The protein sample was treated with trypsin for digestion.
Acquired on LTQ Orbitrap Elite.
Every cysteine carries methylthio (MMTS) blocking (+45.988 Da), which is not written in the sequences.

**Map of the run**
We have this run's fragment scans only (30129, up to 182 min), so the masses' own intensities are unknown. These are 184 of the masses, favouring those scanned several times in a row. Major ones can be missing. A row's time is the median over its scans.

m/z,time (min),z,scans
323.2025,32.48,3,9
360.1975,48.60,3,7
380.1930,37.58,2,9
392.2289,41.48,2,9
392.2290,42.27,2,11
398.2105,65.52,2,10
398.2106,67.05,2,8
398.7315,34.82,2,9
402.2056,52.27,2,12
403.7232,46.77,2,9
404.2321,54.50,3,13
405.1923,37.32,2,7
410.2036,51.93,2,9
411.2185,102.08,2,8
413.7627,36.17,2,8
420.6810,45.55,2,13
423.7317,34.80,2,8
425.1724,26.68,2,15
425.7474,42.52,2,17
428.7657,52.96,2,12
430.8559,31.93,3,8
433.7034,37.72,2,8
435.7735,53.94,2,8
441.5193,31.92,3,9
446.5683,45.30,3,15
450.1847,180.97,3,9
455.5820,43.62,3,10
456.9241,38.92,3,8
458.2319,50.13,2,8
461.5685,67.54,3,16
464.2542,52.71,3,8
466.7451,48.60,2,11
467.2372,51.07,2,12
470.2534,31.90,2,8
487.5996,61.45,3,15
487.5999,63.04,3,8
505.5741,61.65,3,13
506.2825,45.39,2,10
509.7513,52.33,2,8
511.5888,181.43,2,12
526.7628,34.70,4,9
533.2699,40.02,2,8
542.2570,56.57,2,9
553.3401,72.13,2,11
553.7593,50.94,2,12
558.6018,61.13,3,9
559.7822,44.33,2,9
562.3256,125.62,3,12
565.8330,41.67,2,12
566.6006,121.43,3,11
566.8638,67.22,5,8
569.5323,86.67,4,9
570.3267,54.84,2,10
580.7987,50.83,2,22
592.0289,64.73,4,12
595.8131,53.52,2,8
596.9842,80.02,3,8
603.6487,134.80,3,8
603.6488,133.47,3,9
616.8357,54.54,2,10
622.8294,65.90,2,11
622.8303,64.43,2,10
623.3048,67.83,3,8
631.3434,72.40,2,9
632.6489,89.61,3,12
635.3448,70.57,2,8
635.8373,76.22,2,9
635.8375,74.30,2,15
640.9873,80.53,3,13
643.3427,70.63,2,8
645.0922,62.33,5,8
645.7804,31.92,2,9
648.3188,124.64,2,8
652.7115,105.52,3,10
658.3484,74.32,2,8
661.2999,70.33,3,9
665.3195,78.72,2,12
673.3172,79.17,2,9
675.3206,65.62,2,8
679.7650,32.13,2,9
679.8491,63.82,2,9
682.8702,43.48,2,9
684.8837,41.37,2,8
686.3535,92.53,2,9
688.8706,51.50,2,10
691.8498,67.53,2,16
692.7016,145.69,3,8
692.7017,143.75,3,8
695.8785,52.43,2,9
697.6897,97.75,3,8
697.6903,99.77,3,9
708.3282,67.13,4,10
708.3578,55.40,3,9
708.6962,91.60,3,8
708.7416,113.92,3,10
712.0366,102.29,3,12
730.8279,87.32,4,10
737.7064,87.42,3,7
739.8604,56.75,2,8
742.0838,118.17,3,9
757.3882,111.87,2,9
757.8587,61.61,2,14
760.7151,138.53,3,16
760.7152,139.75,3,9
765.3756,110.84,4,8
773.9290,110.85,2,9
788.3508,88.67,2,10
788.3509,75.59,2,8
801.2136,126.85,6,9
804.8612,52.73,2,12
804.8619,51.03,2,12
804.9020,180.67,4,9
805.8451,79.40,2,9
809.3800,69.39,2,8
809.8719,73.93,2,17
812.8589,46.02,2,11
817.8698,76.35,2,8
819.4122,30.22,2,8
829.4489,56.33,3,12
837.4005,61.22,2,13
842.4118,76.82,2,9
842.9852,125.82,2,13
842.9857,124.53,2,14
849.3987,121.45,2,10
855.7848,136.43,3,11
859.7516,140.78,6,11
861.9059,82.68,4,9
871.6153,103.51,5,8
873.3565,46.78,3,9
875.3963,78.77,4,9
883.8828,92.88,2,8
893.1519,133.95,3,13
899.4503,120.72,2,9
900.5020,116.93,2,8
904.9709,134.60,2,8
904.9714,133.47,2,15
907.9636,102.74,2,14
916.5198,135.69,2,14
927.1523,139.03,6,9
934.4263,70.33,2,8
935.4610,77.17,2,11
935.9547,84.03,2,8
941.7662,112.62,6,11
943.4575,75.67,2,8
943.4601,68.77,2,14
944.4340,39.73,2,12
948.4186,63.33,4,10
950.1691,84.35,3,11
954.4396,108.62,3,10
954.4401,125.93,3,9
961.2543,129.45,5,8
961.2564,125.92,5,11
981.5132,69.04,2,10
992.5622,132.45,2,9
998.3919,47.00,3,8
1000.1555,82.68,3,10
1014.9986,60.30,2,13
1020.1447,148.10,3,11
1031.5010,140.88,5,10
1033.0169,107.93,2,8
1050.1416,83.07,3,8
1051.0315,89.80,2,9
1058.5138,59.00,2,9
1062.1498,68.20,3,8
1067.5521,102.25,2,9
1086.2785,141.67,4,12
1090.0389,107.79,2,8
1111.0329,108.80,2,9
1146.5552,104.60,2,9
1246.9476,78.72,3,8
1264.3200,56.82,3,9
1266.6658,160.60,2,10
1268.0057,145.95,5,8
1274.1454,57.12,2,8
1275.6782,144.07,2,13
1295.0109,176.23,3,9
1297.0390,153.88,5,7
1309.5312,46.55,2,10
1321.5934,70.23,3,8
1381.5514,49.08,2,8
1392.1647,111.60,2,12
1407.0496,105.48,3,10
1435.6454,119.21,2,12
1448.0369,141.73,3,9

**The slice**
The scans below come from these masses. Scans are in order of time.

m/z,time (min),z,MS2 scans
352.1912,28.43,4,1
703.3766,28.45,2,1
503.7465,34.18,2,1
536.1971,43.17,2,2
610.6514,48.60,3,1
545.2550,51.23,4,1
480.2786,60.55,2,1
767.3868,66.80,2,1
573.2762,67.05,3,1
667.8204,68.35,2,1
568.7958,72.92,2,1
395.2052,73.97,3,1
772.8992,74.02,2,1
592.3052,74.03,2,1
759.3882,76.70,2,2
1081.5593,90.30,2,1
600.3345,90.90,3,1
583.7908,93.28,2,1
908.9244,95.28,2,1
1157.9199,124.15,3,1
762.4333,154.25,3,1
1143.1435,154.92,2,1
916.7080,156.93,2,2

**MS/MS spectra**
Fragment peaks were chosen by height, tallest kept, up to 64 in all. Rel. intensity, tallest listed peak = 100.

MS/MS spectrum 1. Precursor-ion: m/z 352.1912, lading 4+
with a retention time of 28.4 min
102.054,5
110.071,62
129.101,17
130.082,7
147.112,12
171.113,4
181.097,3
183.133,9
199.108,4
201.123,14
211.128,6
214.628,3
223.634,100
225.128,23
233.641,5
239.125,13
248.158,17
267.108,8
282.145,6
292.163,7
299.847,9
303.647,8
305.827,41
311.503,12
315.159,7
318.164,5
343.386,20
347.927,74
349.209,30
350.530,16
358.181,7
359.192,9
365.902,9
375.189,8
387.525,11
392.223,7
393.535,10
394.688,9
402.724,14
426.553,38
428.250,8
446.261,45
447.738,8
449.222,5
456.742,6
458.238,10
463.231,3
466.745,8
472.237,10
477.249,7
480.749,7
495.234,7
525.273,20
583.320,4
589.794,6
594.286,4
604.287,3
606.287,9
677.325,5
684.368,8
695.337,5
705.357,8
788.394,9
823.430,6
Assignments: y1 +K 147.112 | y2 +T 248.158 | y3 +T 349.209 | y4 +P 446.261 | y4++ 223.634 | y5 +H 583.320 | y5++ 292.163 | y6 +T 684.368 | y7++ +V 392.223 | y8++ +E 456.742 | y9++ +H 525.273 | y10++ +E 589.794 | y10+++ 393.535 | y11+++ +V 426.553 | b7 823.430 | b8++ +H 480.749 | y1-H2O 129.101 | y4-H2O 428.250 | y4-H2O++ 214.628 | y8-H2O++ 447.738 | b4-NH3 477.249 | b4-NH3++ 239.125 | b5-NH3 606.287 | b5-NH3++ 303.647 | b6-NH3 705.357 | b8-NH3++ 472.237 | internal-PT-CO 171.113 | internal-PT-H2O 181.097 | internal-PT 199.108 | internal-VT 201.123 | internal-EH 267.108 | immonium E 102.054 | immonium H 110.071
Possible peptides:
* KVEHEVTHPTTK | near certain, 99%

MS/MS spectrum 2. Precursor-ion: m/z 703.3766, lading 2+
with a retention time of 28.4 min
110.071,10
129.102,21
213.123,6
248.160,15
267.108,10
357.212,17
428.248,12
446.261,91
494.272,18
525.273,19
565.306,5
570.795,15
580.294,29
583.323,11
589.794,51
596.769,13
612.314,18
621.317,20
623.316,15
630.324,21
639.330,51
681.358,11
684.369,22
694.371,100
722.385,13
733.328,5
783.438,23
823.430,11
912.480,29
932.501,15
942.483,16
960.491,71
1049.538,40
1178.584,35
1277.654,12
The same neutral mass as scan 1, at another charge and at about the same time. The peaks in common include scan 1's b7, y2, y4, y5, y6, y9++ and y10++.
Assignments: y2 +TK 248.160 | y4 +PT 446.261 | y5 +H 583.323 | y6 +T 684.369 | y7 +V 783.438 | y8 +E 912.480 | y9 +H 1049.538 | y9++ 525.273 | y10 +E 1178.584 | y10++ 589.794 | y11 +V 1277.654 | y11++ 639.330 | b3 +KVE 357.212 | b4 +H 494.272 | b5 +E 623.316 | b6 +V 722.385 | b7 +T 823.430 | b8 +H 960.491 | b11++ +PTT 630.324 | y1-H2O 129.102 | y4-H2O 428.248 | y5-H2O 565.306 | b8-H2O 942.483 | b10-H2O++ 570.795 | b11-H2O++ 621.317 | a8 932.501 | prec-H2O++ 694.371 | internal-EH 267.108 | immonium H 110.071
Possible peptides:
* KVEHEVTHPTTK | near certain, 99%

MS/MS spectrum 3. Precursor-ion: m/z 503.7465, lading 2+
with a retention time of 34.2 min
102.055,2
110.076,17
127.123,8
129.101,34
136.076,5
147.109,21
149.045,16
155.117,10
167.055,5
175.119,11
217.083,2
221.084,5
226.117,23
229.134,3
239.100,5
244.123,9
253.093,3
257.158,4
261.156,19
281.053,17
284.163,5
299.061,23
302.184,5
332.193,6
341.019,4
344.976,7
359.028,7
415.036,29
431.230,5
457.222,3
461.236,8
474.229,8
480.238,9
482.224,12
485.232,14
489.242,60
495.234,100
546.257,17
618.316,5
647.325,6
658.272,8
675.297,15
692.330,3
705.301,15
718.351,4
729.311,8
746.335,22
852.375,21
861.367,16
Assignments: y2 +NK 261.156 | y3 +A 332.193 | y4 +E 461.236 | y6 +ED 705.301 | y7 +F 852.375 | b1 +(+26)-K 155.117 | b2 +F 302.184 | b3 +E 431.230 | b4 +D 546.257 | b5 +E 675.297 | b6 +A 746.335 | y1-H2O 129.101 | b5-NH3 658.272 | b6-NH3 729.311 | a1 127.123 | prec-NH3++ 495.234 | immonium E 102.055
Possible peptides:
* (+26)-KFEDEANK | very likely, 90%

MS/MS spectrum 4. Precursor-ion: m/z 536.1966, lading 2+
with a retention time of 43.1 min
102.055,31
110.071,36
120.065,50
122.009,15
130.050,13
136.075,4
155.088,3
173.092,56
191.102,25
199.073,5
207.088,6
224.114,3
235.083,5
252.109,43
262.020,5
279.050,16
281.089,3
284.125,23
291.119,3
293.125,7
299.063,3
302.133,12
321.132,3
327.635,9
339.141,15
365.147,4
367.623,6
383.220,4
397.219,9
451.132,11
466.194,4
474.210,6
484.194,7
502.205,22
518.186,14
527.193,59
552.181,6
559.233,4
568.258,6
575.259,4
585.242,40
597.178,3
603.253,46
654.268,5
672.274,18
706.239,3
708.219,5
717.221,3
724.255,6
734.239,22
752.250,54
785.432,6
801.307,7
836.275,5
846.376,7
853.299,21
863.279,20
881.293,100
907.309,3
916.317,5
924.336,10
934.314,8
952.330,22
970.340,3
Assignments: y1 +T 120.065 | y2 +A 191.102 | b2 +HN 252.109 | b3 +S 339.141 | b4 +Y 502.205 | b5 +T 603.253 | b5++ 302.133 | b6 +C 752.250 | b7 +E 881.293 | b8 +A 952.330 | y1-H2O 102.055 | y2-H2O 173.092 | y4-H2O 451.132 | y5-H2O 552.181 | y8-H2O 916.317 | b2-NH3 235.083 | b3-H2O 321.132 | b4-H2O 484.194 | b5-H2O 585.242 | b5-H2O++ 293.125 | b6-H2O 734.239 | b6-H2O++ 367.623 | b7-H2O 863.279 | a2 224.114 | a4 474.210 | a5 575.259 | a6 724.255 | a7 853.299 | a8 924.336 | prec-H2O++ 527.193 | internal-NSY 365.147 | internal-NSYT 466.194 | immonium H 110.071 | immonium Y 136.075
Possible peptides:
* HNSYTCEAT | near certain, 99%

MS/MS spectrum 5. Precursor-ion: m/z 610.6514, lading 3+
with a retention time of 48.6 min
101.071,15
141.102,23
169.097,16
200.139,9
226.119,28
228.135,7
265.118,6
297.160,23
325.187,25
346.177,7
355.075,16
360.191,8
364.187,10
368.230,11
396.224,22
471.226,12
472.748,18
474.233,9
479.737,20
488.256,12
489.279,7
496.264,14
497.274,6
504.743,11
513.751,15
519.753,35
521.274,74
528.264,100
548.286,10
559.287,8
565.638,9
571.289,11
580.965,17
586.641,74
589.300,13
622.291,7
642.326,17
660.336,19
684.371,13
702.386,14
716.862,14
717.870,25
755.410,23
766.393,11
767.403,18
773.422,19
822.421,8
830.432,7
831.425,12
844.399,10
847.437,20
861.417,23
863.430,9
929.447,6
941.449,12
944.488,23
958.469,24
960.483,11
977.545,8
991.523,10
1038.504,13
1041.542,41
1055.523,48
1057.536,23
Assignments: y5 622.291 | y7 +PK 847.437 | y8 +P 944.488 | y8++ 472.748 | y9 +P(ox) 1057.536 | y12++ +YTI 717.870 | y13++ +V 767.403 | y14++ +Q 831.425 | b2 +AP 169.097 | b4 +QV 396.224 | b5 +Y 559.287 | b6 +T 660.336 | b7 +I 773.422 | y2-H2O 200.139 | y14-H2O++ 822.421 | b6-H2O 642.326 | b7-H2O 755.410 | a2 141.102 | a4 368.230 | internal-PQV 325.187 | internal-VYT-H2O 346.177 | internal-VYT 364.187 | internal-PQVYT 589.300 | internal-PQVYTI 702.386 | immonium Q 101.071
Possible peptides:
* APQVYTIP(ox)PPKEQM(ox)AK | toss-up, 55%

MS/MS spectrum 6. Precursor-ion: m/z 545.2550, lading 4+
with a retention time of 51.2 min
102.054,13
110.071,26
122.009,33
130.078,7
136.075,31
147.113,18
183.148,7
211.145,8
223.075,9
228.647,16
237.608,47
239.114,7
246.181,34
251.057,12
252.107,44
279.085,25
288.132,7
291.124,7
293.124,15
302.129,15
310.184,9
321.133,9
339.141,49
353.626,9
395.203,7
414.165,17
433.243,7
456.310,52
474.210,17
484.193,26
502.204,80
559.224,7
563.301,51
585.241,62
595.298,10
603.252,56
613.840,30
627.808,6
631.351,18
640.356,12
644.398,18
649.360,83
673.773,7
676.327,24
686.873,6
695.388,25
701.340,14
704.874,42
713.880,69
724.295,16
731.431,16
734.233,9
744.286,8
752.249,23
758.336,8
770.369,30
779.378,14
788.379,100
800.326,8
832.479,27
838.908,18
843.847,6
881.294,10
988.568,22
Against scan 4, the neutral mass is about 1106.61 Da heavier. The peaks in common include scan 4's b2, b3, b4, b5, b5++, b6 and b7.
Assignments: y1 +K 147.113 | y2 +V 246.181 | y6 644.398 | y7 +S 731.431 | y8 +T 832.479 | y9 +K(fo) 988.568 | y11++ +TH 613.840 | y12++ +A 649.360 | y12+++ 433.243 | y13++ +E 713.880 | y14++ +C 788.379 | y15++ +T 838.908 | b2 +HN 252.107 | b3 +S 339.141 | b4 +Y 502.204 | b5 +T 603.252 | b5++ 302.129 | b6 +C 752.249 | b7 +E 881.294 | b11++ 673.773 | b12++ +T 724.295 | y12-H2O++ 640.356 | y13-H2O++ 704.874 | y14-H2O++ 779.378 | b3-H2O 321.133 | b4-H2O 484.193 | b5-H2O 585.241 | b5-H2O++ 293.124 | b6-H2O 734.233 | a4 474.210 | internal-PI-CO 183.148 | internal-PI 211.145 | internal-TH 239.114 | internal-THK(fo) 395.203 | immonium E 102.054 | immonium H 110.071 | immonium Y 136.075
Possible peptides:
* HNSYTCEATHK(fo)TSTSPIVK | very likely, 90%

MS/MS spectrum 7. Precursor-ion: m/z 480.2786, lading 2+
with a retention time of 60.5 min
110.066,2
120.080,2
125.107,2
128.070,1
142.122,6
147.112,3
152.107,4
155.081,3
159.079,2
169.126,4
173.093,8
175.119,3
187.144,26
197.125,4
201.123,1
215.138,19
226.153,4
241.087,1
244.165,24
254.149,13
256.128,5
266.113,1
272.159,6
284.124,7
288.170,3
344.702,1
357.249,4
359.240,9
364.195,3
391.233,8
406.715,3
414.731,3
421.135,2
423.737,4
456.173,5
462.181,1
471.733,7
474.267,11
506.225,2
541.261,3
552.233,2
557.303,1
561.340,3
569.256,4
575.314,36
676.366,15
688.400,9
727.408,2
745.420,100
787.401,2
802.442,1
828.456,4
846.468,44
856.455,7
Assignments: y1 +R 175.119 | y3 +AI 359.240 | y4 +D 474.267 | y5 +T 575.314 | y6 +L 688.400 | y6++ 344.702 | y7 +G 745.420 | y8 +T 846.468 | y8++ 423.737 | b2 +LT 215.138 | b3 +G 272.159 | y5-H2O 557.303 | y7-H2O 727.408 | y8-H2O 828.456 | y8-H2O++ 414.731 | b2-H2O 197.125 | b3-H2O 254.149 | a2 187.144 | a3 244.165
Possible peptides:
* LTGLTDAIR | near certain, 99%

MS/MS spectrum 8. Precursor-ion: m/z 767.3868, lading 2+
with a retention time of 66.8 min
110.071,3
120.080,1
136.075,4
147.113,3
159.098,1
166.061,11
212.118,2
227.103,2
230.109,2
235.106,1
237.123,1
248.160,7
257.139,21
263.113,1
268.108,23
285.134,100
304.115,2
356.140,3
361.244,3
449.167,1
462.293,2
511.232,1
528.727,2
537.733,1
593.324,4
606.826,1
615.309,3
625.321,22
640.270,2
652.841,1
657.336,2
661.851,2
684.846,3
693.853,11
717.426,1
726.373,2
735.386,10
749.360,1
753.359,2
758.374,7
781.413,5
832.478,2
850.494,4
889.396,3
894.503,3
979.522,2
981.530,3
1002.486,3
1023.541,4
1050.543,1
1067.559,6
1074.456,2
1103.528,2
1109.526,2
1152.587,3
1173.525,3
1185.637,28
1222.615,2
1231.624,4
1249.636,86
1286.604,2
Assignments: y1 +K 147.113 | y2 +T 248.160 | y3 +L 361.244 | y7 781.413 | y8 +I 894.503 | y9 +E 1023.541 | y10 +E 1152.587 | y11 +P 1249.636 | y11++ 625.321 | y12++ +H 693.853 | b2 +FH 285.134 | b4 +PE 511.232 | b5 +E 640.270 | b6 +I 753.359 | b9 +SSM(ox) 1074.456 | b9++ 537.733 | b10 +V 1173.525 | b11 +L 1286.604 | y11-CH4SO 1185.637 | y11-H2O 1231.624 | y11-CH4SO++ 593.324 | y12-CH4SO++ 661.851 | y12-H2O++ 684.846 | b9-H2O++ 528.727 | b10-CH4SO 1109.526 | b11-CH4SO 1222.615 | a2 257.139 | prec-CH4SO++ 735.386 | prec-H2O++ 758.374 | internal-PE 227.103 | immonium H 110.071 | immonium F 120.080
Possible peptides:
* FHPEEISSM(ox)VLTK | near certain, 99%

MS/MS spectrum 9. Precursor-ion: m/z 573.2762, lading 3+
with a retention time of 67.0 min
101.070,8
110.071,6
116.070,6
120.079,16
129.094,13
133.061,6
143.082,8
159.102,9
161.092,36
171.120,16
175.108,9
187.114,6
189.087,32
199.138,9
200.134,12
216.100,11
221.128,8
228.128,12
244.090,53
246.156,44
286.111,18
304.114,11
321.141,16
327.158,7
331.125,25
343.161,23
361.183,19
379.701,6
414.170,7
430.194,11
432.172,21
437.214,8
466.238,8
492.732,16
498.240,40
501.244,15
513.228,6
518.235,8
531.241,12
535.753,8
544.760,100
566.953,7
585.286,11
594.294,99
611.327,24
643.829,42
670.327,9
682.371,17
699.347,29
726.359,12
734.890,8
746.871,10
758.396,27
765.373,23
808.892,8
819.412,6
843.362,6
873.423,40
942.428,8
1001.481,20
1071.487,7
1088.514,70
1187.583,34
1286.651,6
Assignments: y2 +AR 246.156 | y3 +D 361.183 | y4 +H 498.240 | y5 +L 611.327 | y6 +F 758.396 | y6++ 379.701 | y7 +D 873.423 | y7++ 437.214 | y8 +Q 1001.481 | y8++ 501.244 | y9 +S 1088.514 | y9++ 544.760 | y10 +V 1187.583 | y10++ 594.294 | y11 +V 1286.651 | y11++ 643.829 | y13++ +DQ 765.373 | y14++ +S 808.892 | b2 +TS 189.087 | b3 +D 304.114 | b4 +Q 432.172 | b5 +V 531.241 | y8-NH3++ 492.732 | y9-NH3 1071.487 | y9-H2O++ 535.753 | y10-H2O++ 585.286 | y12-NH3++ 699.347 | b5-H2O 513.228 | a2 161.092 | internal-SQ 216.100 | internal-SDQ 331.125 | internal-DQV 343.161 | internal-SDQV 430.194 | immonium Q 101.070 | immonium H 110.071 | immonium F 120.079
Possible peptides:
* TSDQVVSQDFLHDAR | near certain, 99%

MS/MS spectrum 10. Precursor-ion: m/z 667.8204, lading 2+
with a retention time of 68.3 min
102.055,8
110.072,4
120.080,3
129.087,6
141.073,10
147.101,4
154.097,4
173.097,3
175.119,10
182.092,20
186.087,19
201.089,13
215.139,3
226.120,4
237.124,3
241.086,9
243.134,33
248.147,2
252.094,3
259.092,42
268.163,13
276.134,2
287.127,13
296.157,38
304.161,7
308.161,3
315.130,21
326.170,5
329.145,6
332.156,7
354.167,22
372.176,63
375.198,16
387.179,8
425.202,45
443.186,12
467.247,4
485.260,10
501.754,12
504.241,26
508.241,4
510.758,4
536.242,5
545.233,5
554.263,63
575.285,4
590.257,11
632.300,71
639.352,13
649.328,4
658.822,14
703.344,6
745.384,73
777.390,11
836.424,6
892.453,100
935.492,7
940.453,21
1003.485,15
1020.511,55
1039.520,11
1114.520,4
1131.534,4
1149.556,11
Assignments: y1 +R 175.119 | y2 +E 304.161 | y3 +A 375.198 | y4 +E 504.241 | y5 +Q 632.300 | y6 +I 745.384 | y7 +F 892.453 | y8 +Q 1020.511 | y8++ 510.758 | y9 +E 1149.556 | y9++ 575.285 | b3 +GGA 186.087 | b4 +E 315.130 | b5 +Q 443.186 | b6 +F 590.257 | b7 +I 703.344 | y8-NH3 1003.485 | y8-H2O++ 501.754 | y9-H2O 1131.534 | internal-QF 276.134 | internal-AEQ 329.145 | immonium E 102.055 | immonium F 120.080
Possible peptides:
* GGAEQFIQEAER | near certain, 99%

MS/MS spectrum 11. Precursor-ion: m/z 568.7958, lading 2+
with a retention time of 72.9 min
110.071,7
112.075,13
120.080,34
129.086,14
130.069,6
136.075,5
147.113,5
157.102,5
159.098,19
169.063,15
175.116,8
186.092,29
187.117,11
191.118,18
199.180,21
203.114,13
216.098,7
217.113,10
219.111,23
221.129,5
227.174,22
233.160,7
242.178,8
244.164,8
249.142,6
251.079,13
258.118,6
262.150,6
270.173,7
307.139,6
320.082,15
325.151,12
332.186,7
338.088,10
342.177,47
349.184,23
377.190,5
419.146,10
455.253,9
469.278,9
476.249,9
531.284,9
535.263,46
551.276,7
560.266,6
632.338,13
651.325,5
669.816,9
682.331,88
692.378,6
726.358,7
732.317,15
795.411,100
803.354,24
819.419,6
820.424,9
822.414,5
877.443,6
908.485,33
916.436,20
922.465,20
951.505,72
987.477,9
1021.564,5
Assignments: y1 +R 175.116 | y2 +S 262.150 | y3 +S 349.184 | y4 +W 535.263 | y5 +F 682.331 | y6 +L 795.411 | y7 +K(fo) 951.505 | y7++ 476.249 | b3 +GQK(fo) 342.177 | b4 +L 455.253 | y8-H2O++ 531.284 | b2-NH3 169.063 | b3-NH3 325.151 | immonium F 120.080
Possible peptides:
* GQK(fo)LFWSSR | very likely, 90%

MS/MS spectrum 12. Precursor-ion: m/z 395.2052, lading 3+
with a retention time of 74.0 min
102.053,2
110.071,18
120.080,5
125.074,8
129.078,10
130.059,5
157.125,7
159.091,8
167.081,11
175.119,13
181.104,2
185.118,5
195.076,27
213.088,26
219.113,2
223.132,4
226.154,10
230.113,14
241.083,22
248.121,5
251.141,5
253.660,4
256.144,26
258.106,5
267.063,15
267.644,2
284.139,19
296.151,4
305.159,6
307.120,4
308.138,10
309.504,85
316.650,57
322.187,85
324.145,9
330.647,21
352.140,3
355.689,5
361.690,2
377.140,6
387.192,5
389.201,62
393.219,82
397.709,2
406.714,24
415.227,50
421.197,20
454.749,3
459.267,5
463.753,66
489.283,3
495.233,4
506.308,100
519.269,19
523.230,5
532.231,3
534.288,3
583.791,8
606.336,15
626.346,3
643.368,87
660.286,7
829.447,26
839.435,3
Assignments: y1 +R 175.119 | y2 +F 322.187 | y4 +LA 506.308 | y4++ 253.660 | y5 +H 643.368 | y6 +W 829.447 | y6++ 415.227 | y7++ +P 463.753 | y7+++ 309.504 | b2 +QE 258.106 | y2-NH3 305.159 | y4-NH3 489.283 | y5-NH3 626.346 | y6-NH3++ 406.714 | y8-H2O++ 519.269 | b2-NH3 241.083 | b4-H2O 523.230 | b5-H2O 660.286 | b5-H2O++ 330.647 | b6-H2O++ 387.192 | a2 230.113 | prec-H2O+++ 389.201 | internal-AF 219.113 | internal-PW-CO 256.144 | internal-PW 284.139 | internal-WH-CO 296.151 | internal-WH 324.145 | internal-PWH 421.197 | immonium H 110.071 | immonium F 120.080 | immonium W 159.091
Possible peptides:
* QEPWHLAFR | near certain, 99%

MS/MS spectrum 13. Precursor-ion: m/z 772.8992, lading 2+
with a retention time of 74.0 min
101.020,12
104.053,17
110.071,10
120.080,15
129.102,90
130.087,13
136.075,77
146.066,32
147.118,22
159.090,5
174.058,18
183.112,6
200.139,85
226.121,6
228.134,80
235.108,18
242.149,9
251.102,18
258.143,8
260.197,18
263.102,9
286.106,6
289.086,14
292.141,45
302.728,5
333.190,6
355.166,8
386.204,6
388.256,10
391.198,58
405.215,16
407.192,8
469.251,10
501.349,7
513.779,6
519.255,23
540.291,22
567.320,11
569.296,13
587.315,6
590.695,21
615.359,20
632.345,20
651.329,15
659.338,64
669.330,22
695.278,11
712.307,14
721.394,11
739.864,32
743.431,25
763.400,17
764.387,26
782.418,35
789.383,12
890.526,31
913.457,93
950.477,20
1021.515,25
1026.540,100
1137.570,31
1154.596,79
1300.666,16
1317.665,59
Assignments: y4 540.291 | y5 +E 669.330 | y6 +L 782.418 | y7 +M 913.457 | y8 +I 1026.540 | y8++ 513.779 | y9 +Q 1154.596 | y10 +Y 1317.665 | y10++ 659.338 | b2 +NL 228.134 | b3 +Y 391.198 | b4 +Q 519.255 | b5 +I 632.345 | y1-H2O 129.102 | y1-NH3 130.087 | y2-NH3 258.143 | y3-NH3 386.204 | y5-H2O 651.329 | y9-NH3 1137.570 | y9-NH3++ 569.296 | a2 200.139 | prec-NH3++ 764.387 | internal-QI 242.149 | internal-LYQ 405.215 | immonium M 104.053 | immonium H 110.071 | immonium Y 136.075
Possible peptides:
* NLYQIMLEHQQK | near certain, 99%

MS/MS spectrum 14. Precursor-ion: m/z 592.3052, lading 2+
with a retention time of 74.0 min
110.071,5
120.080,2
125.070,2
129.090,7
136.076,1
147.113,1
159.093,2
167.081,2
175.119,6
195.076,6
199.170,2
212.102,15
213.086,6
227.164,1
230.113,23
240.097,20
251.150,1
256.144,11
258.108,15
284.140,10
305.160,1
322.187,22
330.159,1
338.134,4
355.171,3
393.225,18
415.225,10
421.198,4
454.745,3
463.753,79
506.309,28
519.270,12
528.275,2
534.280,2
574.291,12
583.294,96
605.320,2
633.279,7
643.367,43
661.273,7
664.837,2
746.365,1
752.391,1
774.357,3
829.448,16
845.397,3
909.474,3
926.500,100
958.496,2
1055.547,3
The same neutral mass as scan 12, at another charge and at about the same time. Recurring here: that scan's b2, y1, y2, y4, y5, y6, y6++ and y7++.
Assignments: y1 +R 175.119 | y2 +F 322.187 | y3 +A 393.225 | y4 +L 506.309 | y5 +H 643.367 | y6 +W 829.448 | y6++ 415.225 | y7 +P 926.500 | y7++ 463.753 | y8 +E 1055.547 | y8++ 528.275 | b2 +QE 258.108 | y2-NH3 305.160 | y7-NH3 909.474 | y8-H2O++ 519.270 | b2-H2O 240.097 | b3-NH3 338.134 | b5-NH3 661.273 | b6-NH3 774.357 | b7-NH3 845.397 | a2 230.113 | prec-H2O++ 583.294 | internal-HL 251.150 | internal-PW-CO 256.144 | internal-PW 284.140 | internal-PWH 421.198 | internal-PWHL 534.280 | internal-PWHLA 605.320 | internal-PWHLAF 752.391 | immonium H 110.071 | immonium F 120.080 | immonium W 159.093
Possible peptides:
* QEPWHLAFR | near certain, 99%

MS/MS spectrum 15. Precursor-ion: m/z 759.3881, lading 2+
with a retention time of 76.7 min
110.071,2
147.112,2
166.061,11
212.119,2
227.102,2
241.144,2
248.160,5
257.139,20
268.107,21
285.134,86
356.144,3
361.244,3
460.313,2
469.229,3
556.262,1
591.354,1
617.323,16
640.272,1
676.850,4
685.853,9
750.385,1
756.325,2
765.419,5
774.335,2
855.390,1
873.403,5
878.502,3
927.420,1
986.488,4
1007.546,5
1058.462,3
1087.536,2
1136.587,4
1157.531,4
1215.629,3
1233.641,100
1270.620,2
Against scan 8, the neutral mass is about 16.00 Da lighter. Recurring here: that scan's b2, b5, y1, y2 and y3. Shifted by that mass: that scan's b9 to 1058.462, b10 to 1157.531, b11 to 1270.620, y7 to 765.419, y8 to 878.502.
Assignments: y1 +K 147.112 | y2 +T 248.160 | y3 +L 361.244 | y4 +V 460.313 | y5 +M 591.354 | y7 +SS 765.419 | y8 +I 878.502 | y9 +E 1007.546 | y10 +E 1136.587 | y11 +P 1233.641 | y11++ 617.323 | y12++ +H 685.853 | b2 +FH 285.134 | b5 +PEE 640.272 | b8 +ISS 927.420 | b9 +M 1058.462 | b10 +V 1157.531 | b11 +L 1270.620 | y11-H2O 1215.629 | y12-H2O++ 676.850 | a2 257.139 | prec-H2O++ 750.385 | internal-PE 227.102 | internal-PEE 356.144 | internal-PEEI 469.229 | internal-PEEIS 556.262 | immonium H 110.071
Possible peptides:
* FHPEEISSMVLTK | near certain, 99%

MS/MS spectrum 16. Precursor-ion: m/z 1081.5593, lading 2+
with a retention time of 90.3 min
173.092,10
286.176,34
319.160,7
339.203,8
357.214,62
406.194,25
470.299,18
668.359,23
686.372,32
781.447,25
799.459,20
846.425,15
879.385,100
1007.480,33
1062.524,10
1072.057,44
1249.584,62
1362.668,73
Assignments: y3 +GDK 319.160 | y4 +S 406.194 | y8 879.385 | y9 +K 1007.480 | y11 +NQ 1249.584 | y12 +I 1362.668 | y15++ +DTI 846.425 | b2 +TA 173.092 | b3 +I 286.176 | b4 +A 357.214 | b5 +I 470.299 | b7 +DT 686.372 | b8 +I 799.459 | b4-H2O 339.203 | b7-H2O 668.359 | b8-H2O 781.447 | prec-H2O++ 1072.057
Possible peptides:
* TAIAIDTIINQKPNFDSGDK at M+1 | near certain, 99%

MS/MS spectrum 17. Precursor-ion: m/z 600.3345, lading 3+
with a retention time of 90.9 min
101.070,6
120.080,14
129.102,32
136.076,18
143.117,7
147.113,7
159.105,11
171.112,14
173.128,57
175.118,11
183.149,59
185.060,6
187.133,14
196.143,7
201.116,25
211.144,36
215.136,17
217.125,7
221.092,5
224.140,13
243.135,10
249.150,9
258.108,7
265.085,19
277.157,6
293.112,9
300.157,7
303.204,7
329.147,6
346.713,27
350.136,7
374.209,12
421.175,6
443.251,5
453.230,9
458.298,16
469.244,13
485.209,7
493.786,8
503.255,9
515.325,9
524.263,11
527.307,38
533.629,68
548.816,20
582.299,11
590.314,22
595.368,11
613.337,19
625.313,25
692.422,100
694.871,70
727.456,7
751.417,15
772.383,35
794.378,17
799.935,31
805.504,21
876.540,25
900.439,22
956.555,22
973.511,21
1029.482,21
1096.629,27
Assignments: y1 +R 175.118 | y5 595.368 | y6 +P 692.422 | y6++ 346.713 | y7 +L 805.504 | y8 +A 876.540 | y10 +GY 1096.629 | y10++ 548.816 | y11++ +E 613.337 | y12++ +Y 694.871 | y13++ +I 751.417 | y14++ +P 799.935 | y14+++ 533.629 | a2 173.128 | internal-YEG 350.136 | internal-PIY 374.209 | internal-EGYA 421.175 | immonium Y 136.076
Possible peptides:
* TVPIYEGYALPHAVLR | near certain, 99%

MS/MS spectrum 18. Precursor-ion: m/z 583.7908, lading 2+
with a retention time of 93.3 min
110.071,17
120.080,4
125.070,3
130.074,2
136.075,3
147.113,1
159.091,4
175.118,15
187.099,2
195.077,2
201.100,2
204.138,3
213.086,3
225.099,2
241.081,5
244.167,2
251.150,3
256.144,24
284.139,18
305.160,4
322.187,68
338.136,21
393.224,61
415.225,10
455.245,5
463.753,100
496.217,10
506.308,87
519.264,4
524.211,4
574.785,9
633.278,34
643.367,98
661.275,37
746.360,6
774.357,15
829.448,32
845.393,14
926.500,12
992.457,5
Compared with scan 12, the neutral mass is about 17.03 Da lighter. The peaks in common include scan 12's y1, y2, y4, y5, y6, y6++ and y7++. Moved by the same mass: scan 12's b2 to 241.081.
Assignments: y1 +R 175.118 | y2 +F 322.187 | y3 +A 393.224 | y4 +L 506.308 | y5 +H 643.367 | y6 +W 829.448 | y6++ 415.225 | y7 +P 926.500 | y7++ 463.753 | b2 +(pyro)-QE 241.081 | b3 +P 338.136 | b4 +W 524.211 | b5 +H 661.275 | b6 +L 774.357 | b7 +A 845.393 | b8 +F 992.457 | y2-NH3 305.160 | y7-NH3++ 455.245 | y8-H2O++ 519.264 | a2 213.086 | a4 496.217 | a5 633.278 | a6 746.360 | prec-H2O++ 574.785 | internal-HL 251.150 | internal-PW-CO 256.144 | internal-PW 284.139 | immonium H 110.071 | immonium F 120.080 | immonium W 159.091
Possible peptides:
* (pyro)-QEPWHLAFR | near certain, 99%

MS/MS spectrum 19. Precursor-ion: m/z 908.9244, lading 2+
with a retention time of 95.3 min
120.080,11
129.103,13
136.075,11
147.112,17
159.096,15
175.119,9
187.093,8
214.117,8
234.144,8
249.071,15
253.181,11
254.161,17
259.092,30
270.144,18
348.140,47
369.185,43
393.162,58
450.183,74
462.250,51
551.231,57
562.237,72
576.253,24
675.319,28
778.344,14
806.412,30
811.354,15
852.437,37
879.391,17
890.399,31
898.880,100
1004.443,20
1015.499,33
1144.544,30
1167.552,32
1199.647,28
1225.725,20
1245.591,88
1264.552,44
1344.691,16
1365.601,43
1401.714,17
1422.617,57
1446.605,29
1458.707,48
Assignments: y1 +R 175.119 | y3 +WT 462.250 | y7 852.437 | y8 +Y 1015.499 | y9 +E 1144.544 | y10 +T 1245.591 | y13 +GGV 1458.707 | b2 +EE 259.092 | internal-VGG 214.117 | immonium Y 136.075
Possible peptides:
* EEVGGVTEYGYGLWTR at M+1 | very likely, 90%

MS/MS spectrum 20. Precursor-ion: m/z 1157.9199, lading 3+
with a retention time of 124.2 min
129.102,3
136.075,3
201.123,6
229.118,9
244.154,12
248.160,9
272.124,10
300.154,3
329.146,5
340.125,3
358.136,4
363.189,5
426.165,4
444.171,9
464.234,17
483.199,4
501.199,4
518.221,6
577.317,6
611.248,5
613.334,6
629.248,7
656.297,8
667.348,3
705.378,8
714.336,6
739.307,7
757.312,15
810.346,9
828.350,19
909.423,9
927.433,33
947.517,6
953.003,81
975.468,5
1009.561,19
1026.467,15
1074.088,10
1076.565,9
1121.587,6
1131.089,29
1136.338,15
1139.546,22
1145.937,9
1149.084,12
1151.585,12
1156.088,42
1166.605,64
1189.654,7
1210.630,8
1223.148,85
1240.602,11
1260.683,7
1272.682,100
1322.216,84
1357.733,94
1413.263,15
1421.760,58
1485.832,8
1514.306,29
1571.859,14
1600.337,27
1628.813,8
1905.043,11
Assignments: y2 +TK 248.160 | y3 +D 363.189 | y4 +T 464.234 | y5 +I 577.317 | y6 +Q 705.378 | y8 +EL 947.517 | y9 +E 1076.565 | y10 +L 1189.654 | y11 +A 1260.683 | y16++ 953.003 | y17++ +L 1009.561 | y19++ +NE 1131.089 | y20++ +A 1166.605 | y21++ +L 1223.148 | y22++ +V 1272.682 | y23++ +V 1322.216 | y24++ +A 1357.733 | y25++ +Q 1421.760 | y27++ +GQ 1514.306 | y29++ +GD 1600.337 | b3 +DGV 272.124 | b4 +G 329.146 | b5 +D 444.171 | b6 +G 501.199 | b7 +Q 629.248 | b8 +Q 757.312 | b9 +A 828.350 | b10 +V 927.433 | b11 +V 1026.467 | b13 +LA 1210.630 | y1-H2O 129.102 | y25-NH3++ 1413.263 | b5-H2O 426.165 | b7-H2O 611.248 | b8-H2O 739.307 | b9-H2O 810.346 | b10-H2O 909.423 | prec-H2O+++ 1151.585 | internal-GDGQ 358.136 | immonium Y 136.075
Possible peptides:
* DGVGDGQQAVVLANELPQYKQALEELQITDTK at M+1 | very likely, 90%

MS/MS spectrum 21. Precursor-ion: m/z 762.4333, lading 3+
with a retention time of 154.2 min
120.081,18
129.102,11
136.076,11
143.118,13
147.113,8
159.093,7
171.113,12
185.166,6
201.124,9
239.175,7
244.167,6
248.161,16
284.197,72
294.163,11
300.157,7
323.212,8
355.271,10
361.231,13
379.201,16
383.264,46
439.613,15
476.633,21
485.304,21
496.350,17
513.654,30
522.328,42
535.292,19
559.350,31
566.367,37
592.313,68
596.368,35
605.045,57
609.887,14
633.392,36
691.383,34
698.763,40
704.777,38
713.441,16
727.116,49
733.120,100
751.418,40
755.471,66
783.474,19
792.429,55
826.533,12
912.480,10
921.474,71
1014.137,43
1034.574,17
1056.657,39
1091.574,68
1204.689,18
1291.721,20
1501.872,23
Assignments: y1 +K 147.113 | y2 +T 248.161 | y3 +M 379.201 | y5 +GV 535.292 | y6 +G 592.313 | y7 +V 691.383 | y8 +T 792.429 | y9 +E 921.474 | y11 +GI 1091.574 | y15++ 751.418 | b2 +GL 171.113 | b3 +I 284.197 | b4 +V 383.264 | b5 +I 496.350 | y1-H2O 129.102 | a2 143.118 | a4 355.271 | internal-IDA 300.157
Possible peptides:
* GLIVIDATPLSLGIETVGGVMTK at M+1 | near certain, 99%

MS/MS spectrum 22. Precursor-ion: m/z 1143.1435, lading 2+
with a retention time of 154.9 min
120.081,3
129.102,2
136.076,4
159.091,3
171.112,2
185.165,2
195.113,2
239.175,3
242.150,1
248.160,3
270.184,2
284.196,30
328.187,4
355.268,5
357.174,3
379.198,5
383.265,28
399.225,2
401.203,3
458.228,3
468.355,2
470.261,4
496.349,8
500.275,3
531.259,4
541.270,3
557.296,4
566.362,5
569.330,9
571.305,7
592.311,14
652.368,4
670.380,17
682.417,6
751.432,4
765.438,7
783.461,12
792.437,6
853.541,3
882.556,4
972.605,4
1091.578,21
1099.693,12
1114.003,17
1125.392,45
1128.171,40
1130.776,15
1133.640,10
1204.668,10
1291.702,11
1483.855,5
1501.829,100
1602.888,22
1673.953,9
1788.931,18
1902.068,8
Assignments: y2 +TK 248.160 | y3 +M 379.198 | y6 +GGV 592.311 | y8 +TV 792.437 | y11 +GIE 1091.578 | y12 +L 1204.668 | y13 +S 1291.702 | y15 +PL 1501.829 | y15++ 751.432 | y16 +T 1602.888 | y18 +DA 1788.931 | b2 +GL 171.112 | b3 +I 284.196 | b4 +V 383.265 | b5 +I 496.349 | b7 +DA 682.417 | b8 +T 783.461 | y1-H2O 129.102 | b8-H2O 765.438 | a4 355.268 | a5 468.355 | prec-H2O++ 1133.640 | internal-VID 328.187 | internal-VIDA 399.225 | internal-IDAT 401.203
Possible peptides:
* GLIVIDATPLSLGIETVGGVMTK at M+1 | near certain, 99%

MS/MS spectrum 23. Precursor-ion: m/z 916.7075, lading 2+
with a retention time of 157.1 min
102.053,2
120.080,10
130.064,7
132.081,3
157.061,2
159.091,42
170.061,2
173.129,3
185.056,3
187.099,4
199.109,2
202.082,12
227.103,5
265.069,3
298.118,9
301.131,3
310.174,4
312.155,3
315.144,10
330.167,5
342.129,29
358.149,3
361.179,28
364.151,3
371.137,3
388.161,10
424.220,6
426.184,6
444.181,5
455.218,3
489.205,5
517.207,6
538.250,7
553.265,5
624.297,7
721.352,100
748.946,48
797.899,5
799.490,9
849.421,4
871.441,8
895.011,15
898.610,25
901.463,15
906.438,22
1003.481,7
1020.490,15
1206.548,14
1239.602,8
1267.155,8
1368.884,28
Assignments: -
Possible peptides: unknown

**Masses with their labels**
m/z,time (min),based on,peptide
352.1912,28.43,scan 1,KVEHEVTHPTTK
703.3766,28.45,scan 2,KVEHEVTHPTTK
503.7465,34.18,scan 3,(+26)-KFEDEANK
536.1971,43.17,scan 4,HNSYTCEAT
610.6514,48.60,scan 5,APQVYTIP(ox)PPKEQM(ox)AK (uncertain)
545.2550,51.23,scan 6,HNSYTCEATHK(fo)TSTSPIVK
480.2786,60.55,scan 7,LTGLTDAIR
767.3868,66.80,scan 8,FHPEEISSM(ox)VLTK
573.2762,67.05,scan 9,TSDQVVSQDFLHDAR
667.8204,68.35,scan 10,GGAEQFIQEAER
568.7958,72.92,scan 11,GQK(fo)LFWSSR
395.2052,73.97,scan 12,QEPWHLAFR
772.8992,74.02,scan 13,NLYQIMLEHQQK
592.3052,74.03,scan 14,QEPWHLAFR
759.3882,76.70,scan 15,FHPEEISSMVLTK
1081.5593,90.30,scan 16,TAIAIDTIINQKPNFDSGDK at M+1
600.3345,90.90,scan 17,TVPIYEGYALPHAVLR
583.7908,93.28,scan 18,(pyro)-QEPWHLAFR
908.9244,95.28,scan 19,EEVGGVTEYGYGLWTR at M+1
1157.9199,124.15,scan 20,DGVGDGQQAVVLANELPQYKQALEELQITDTK at M+1
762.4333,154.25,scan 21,GLIVIDATPLSLGIETVGGVMTK at M+1
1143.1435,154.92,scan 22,GLIVIDATPLSLGIETVGGVMTK at M+1
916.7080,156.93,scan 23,unknown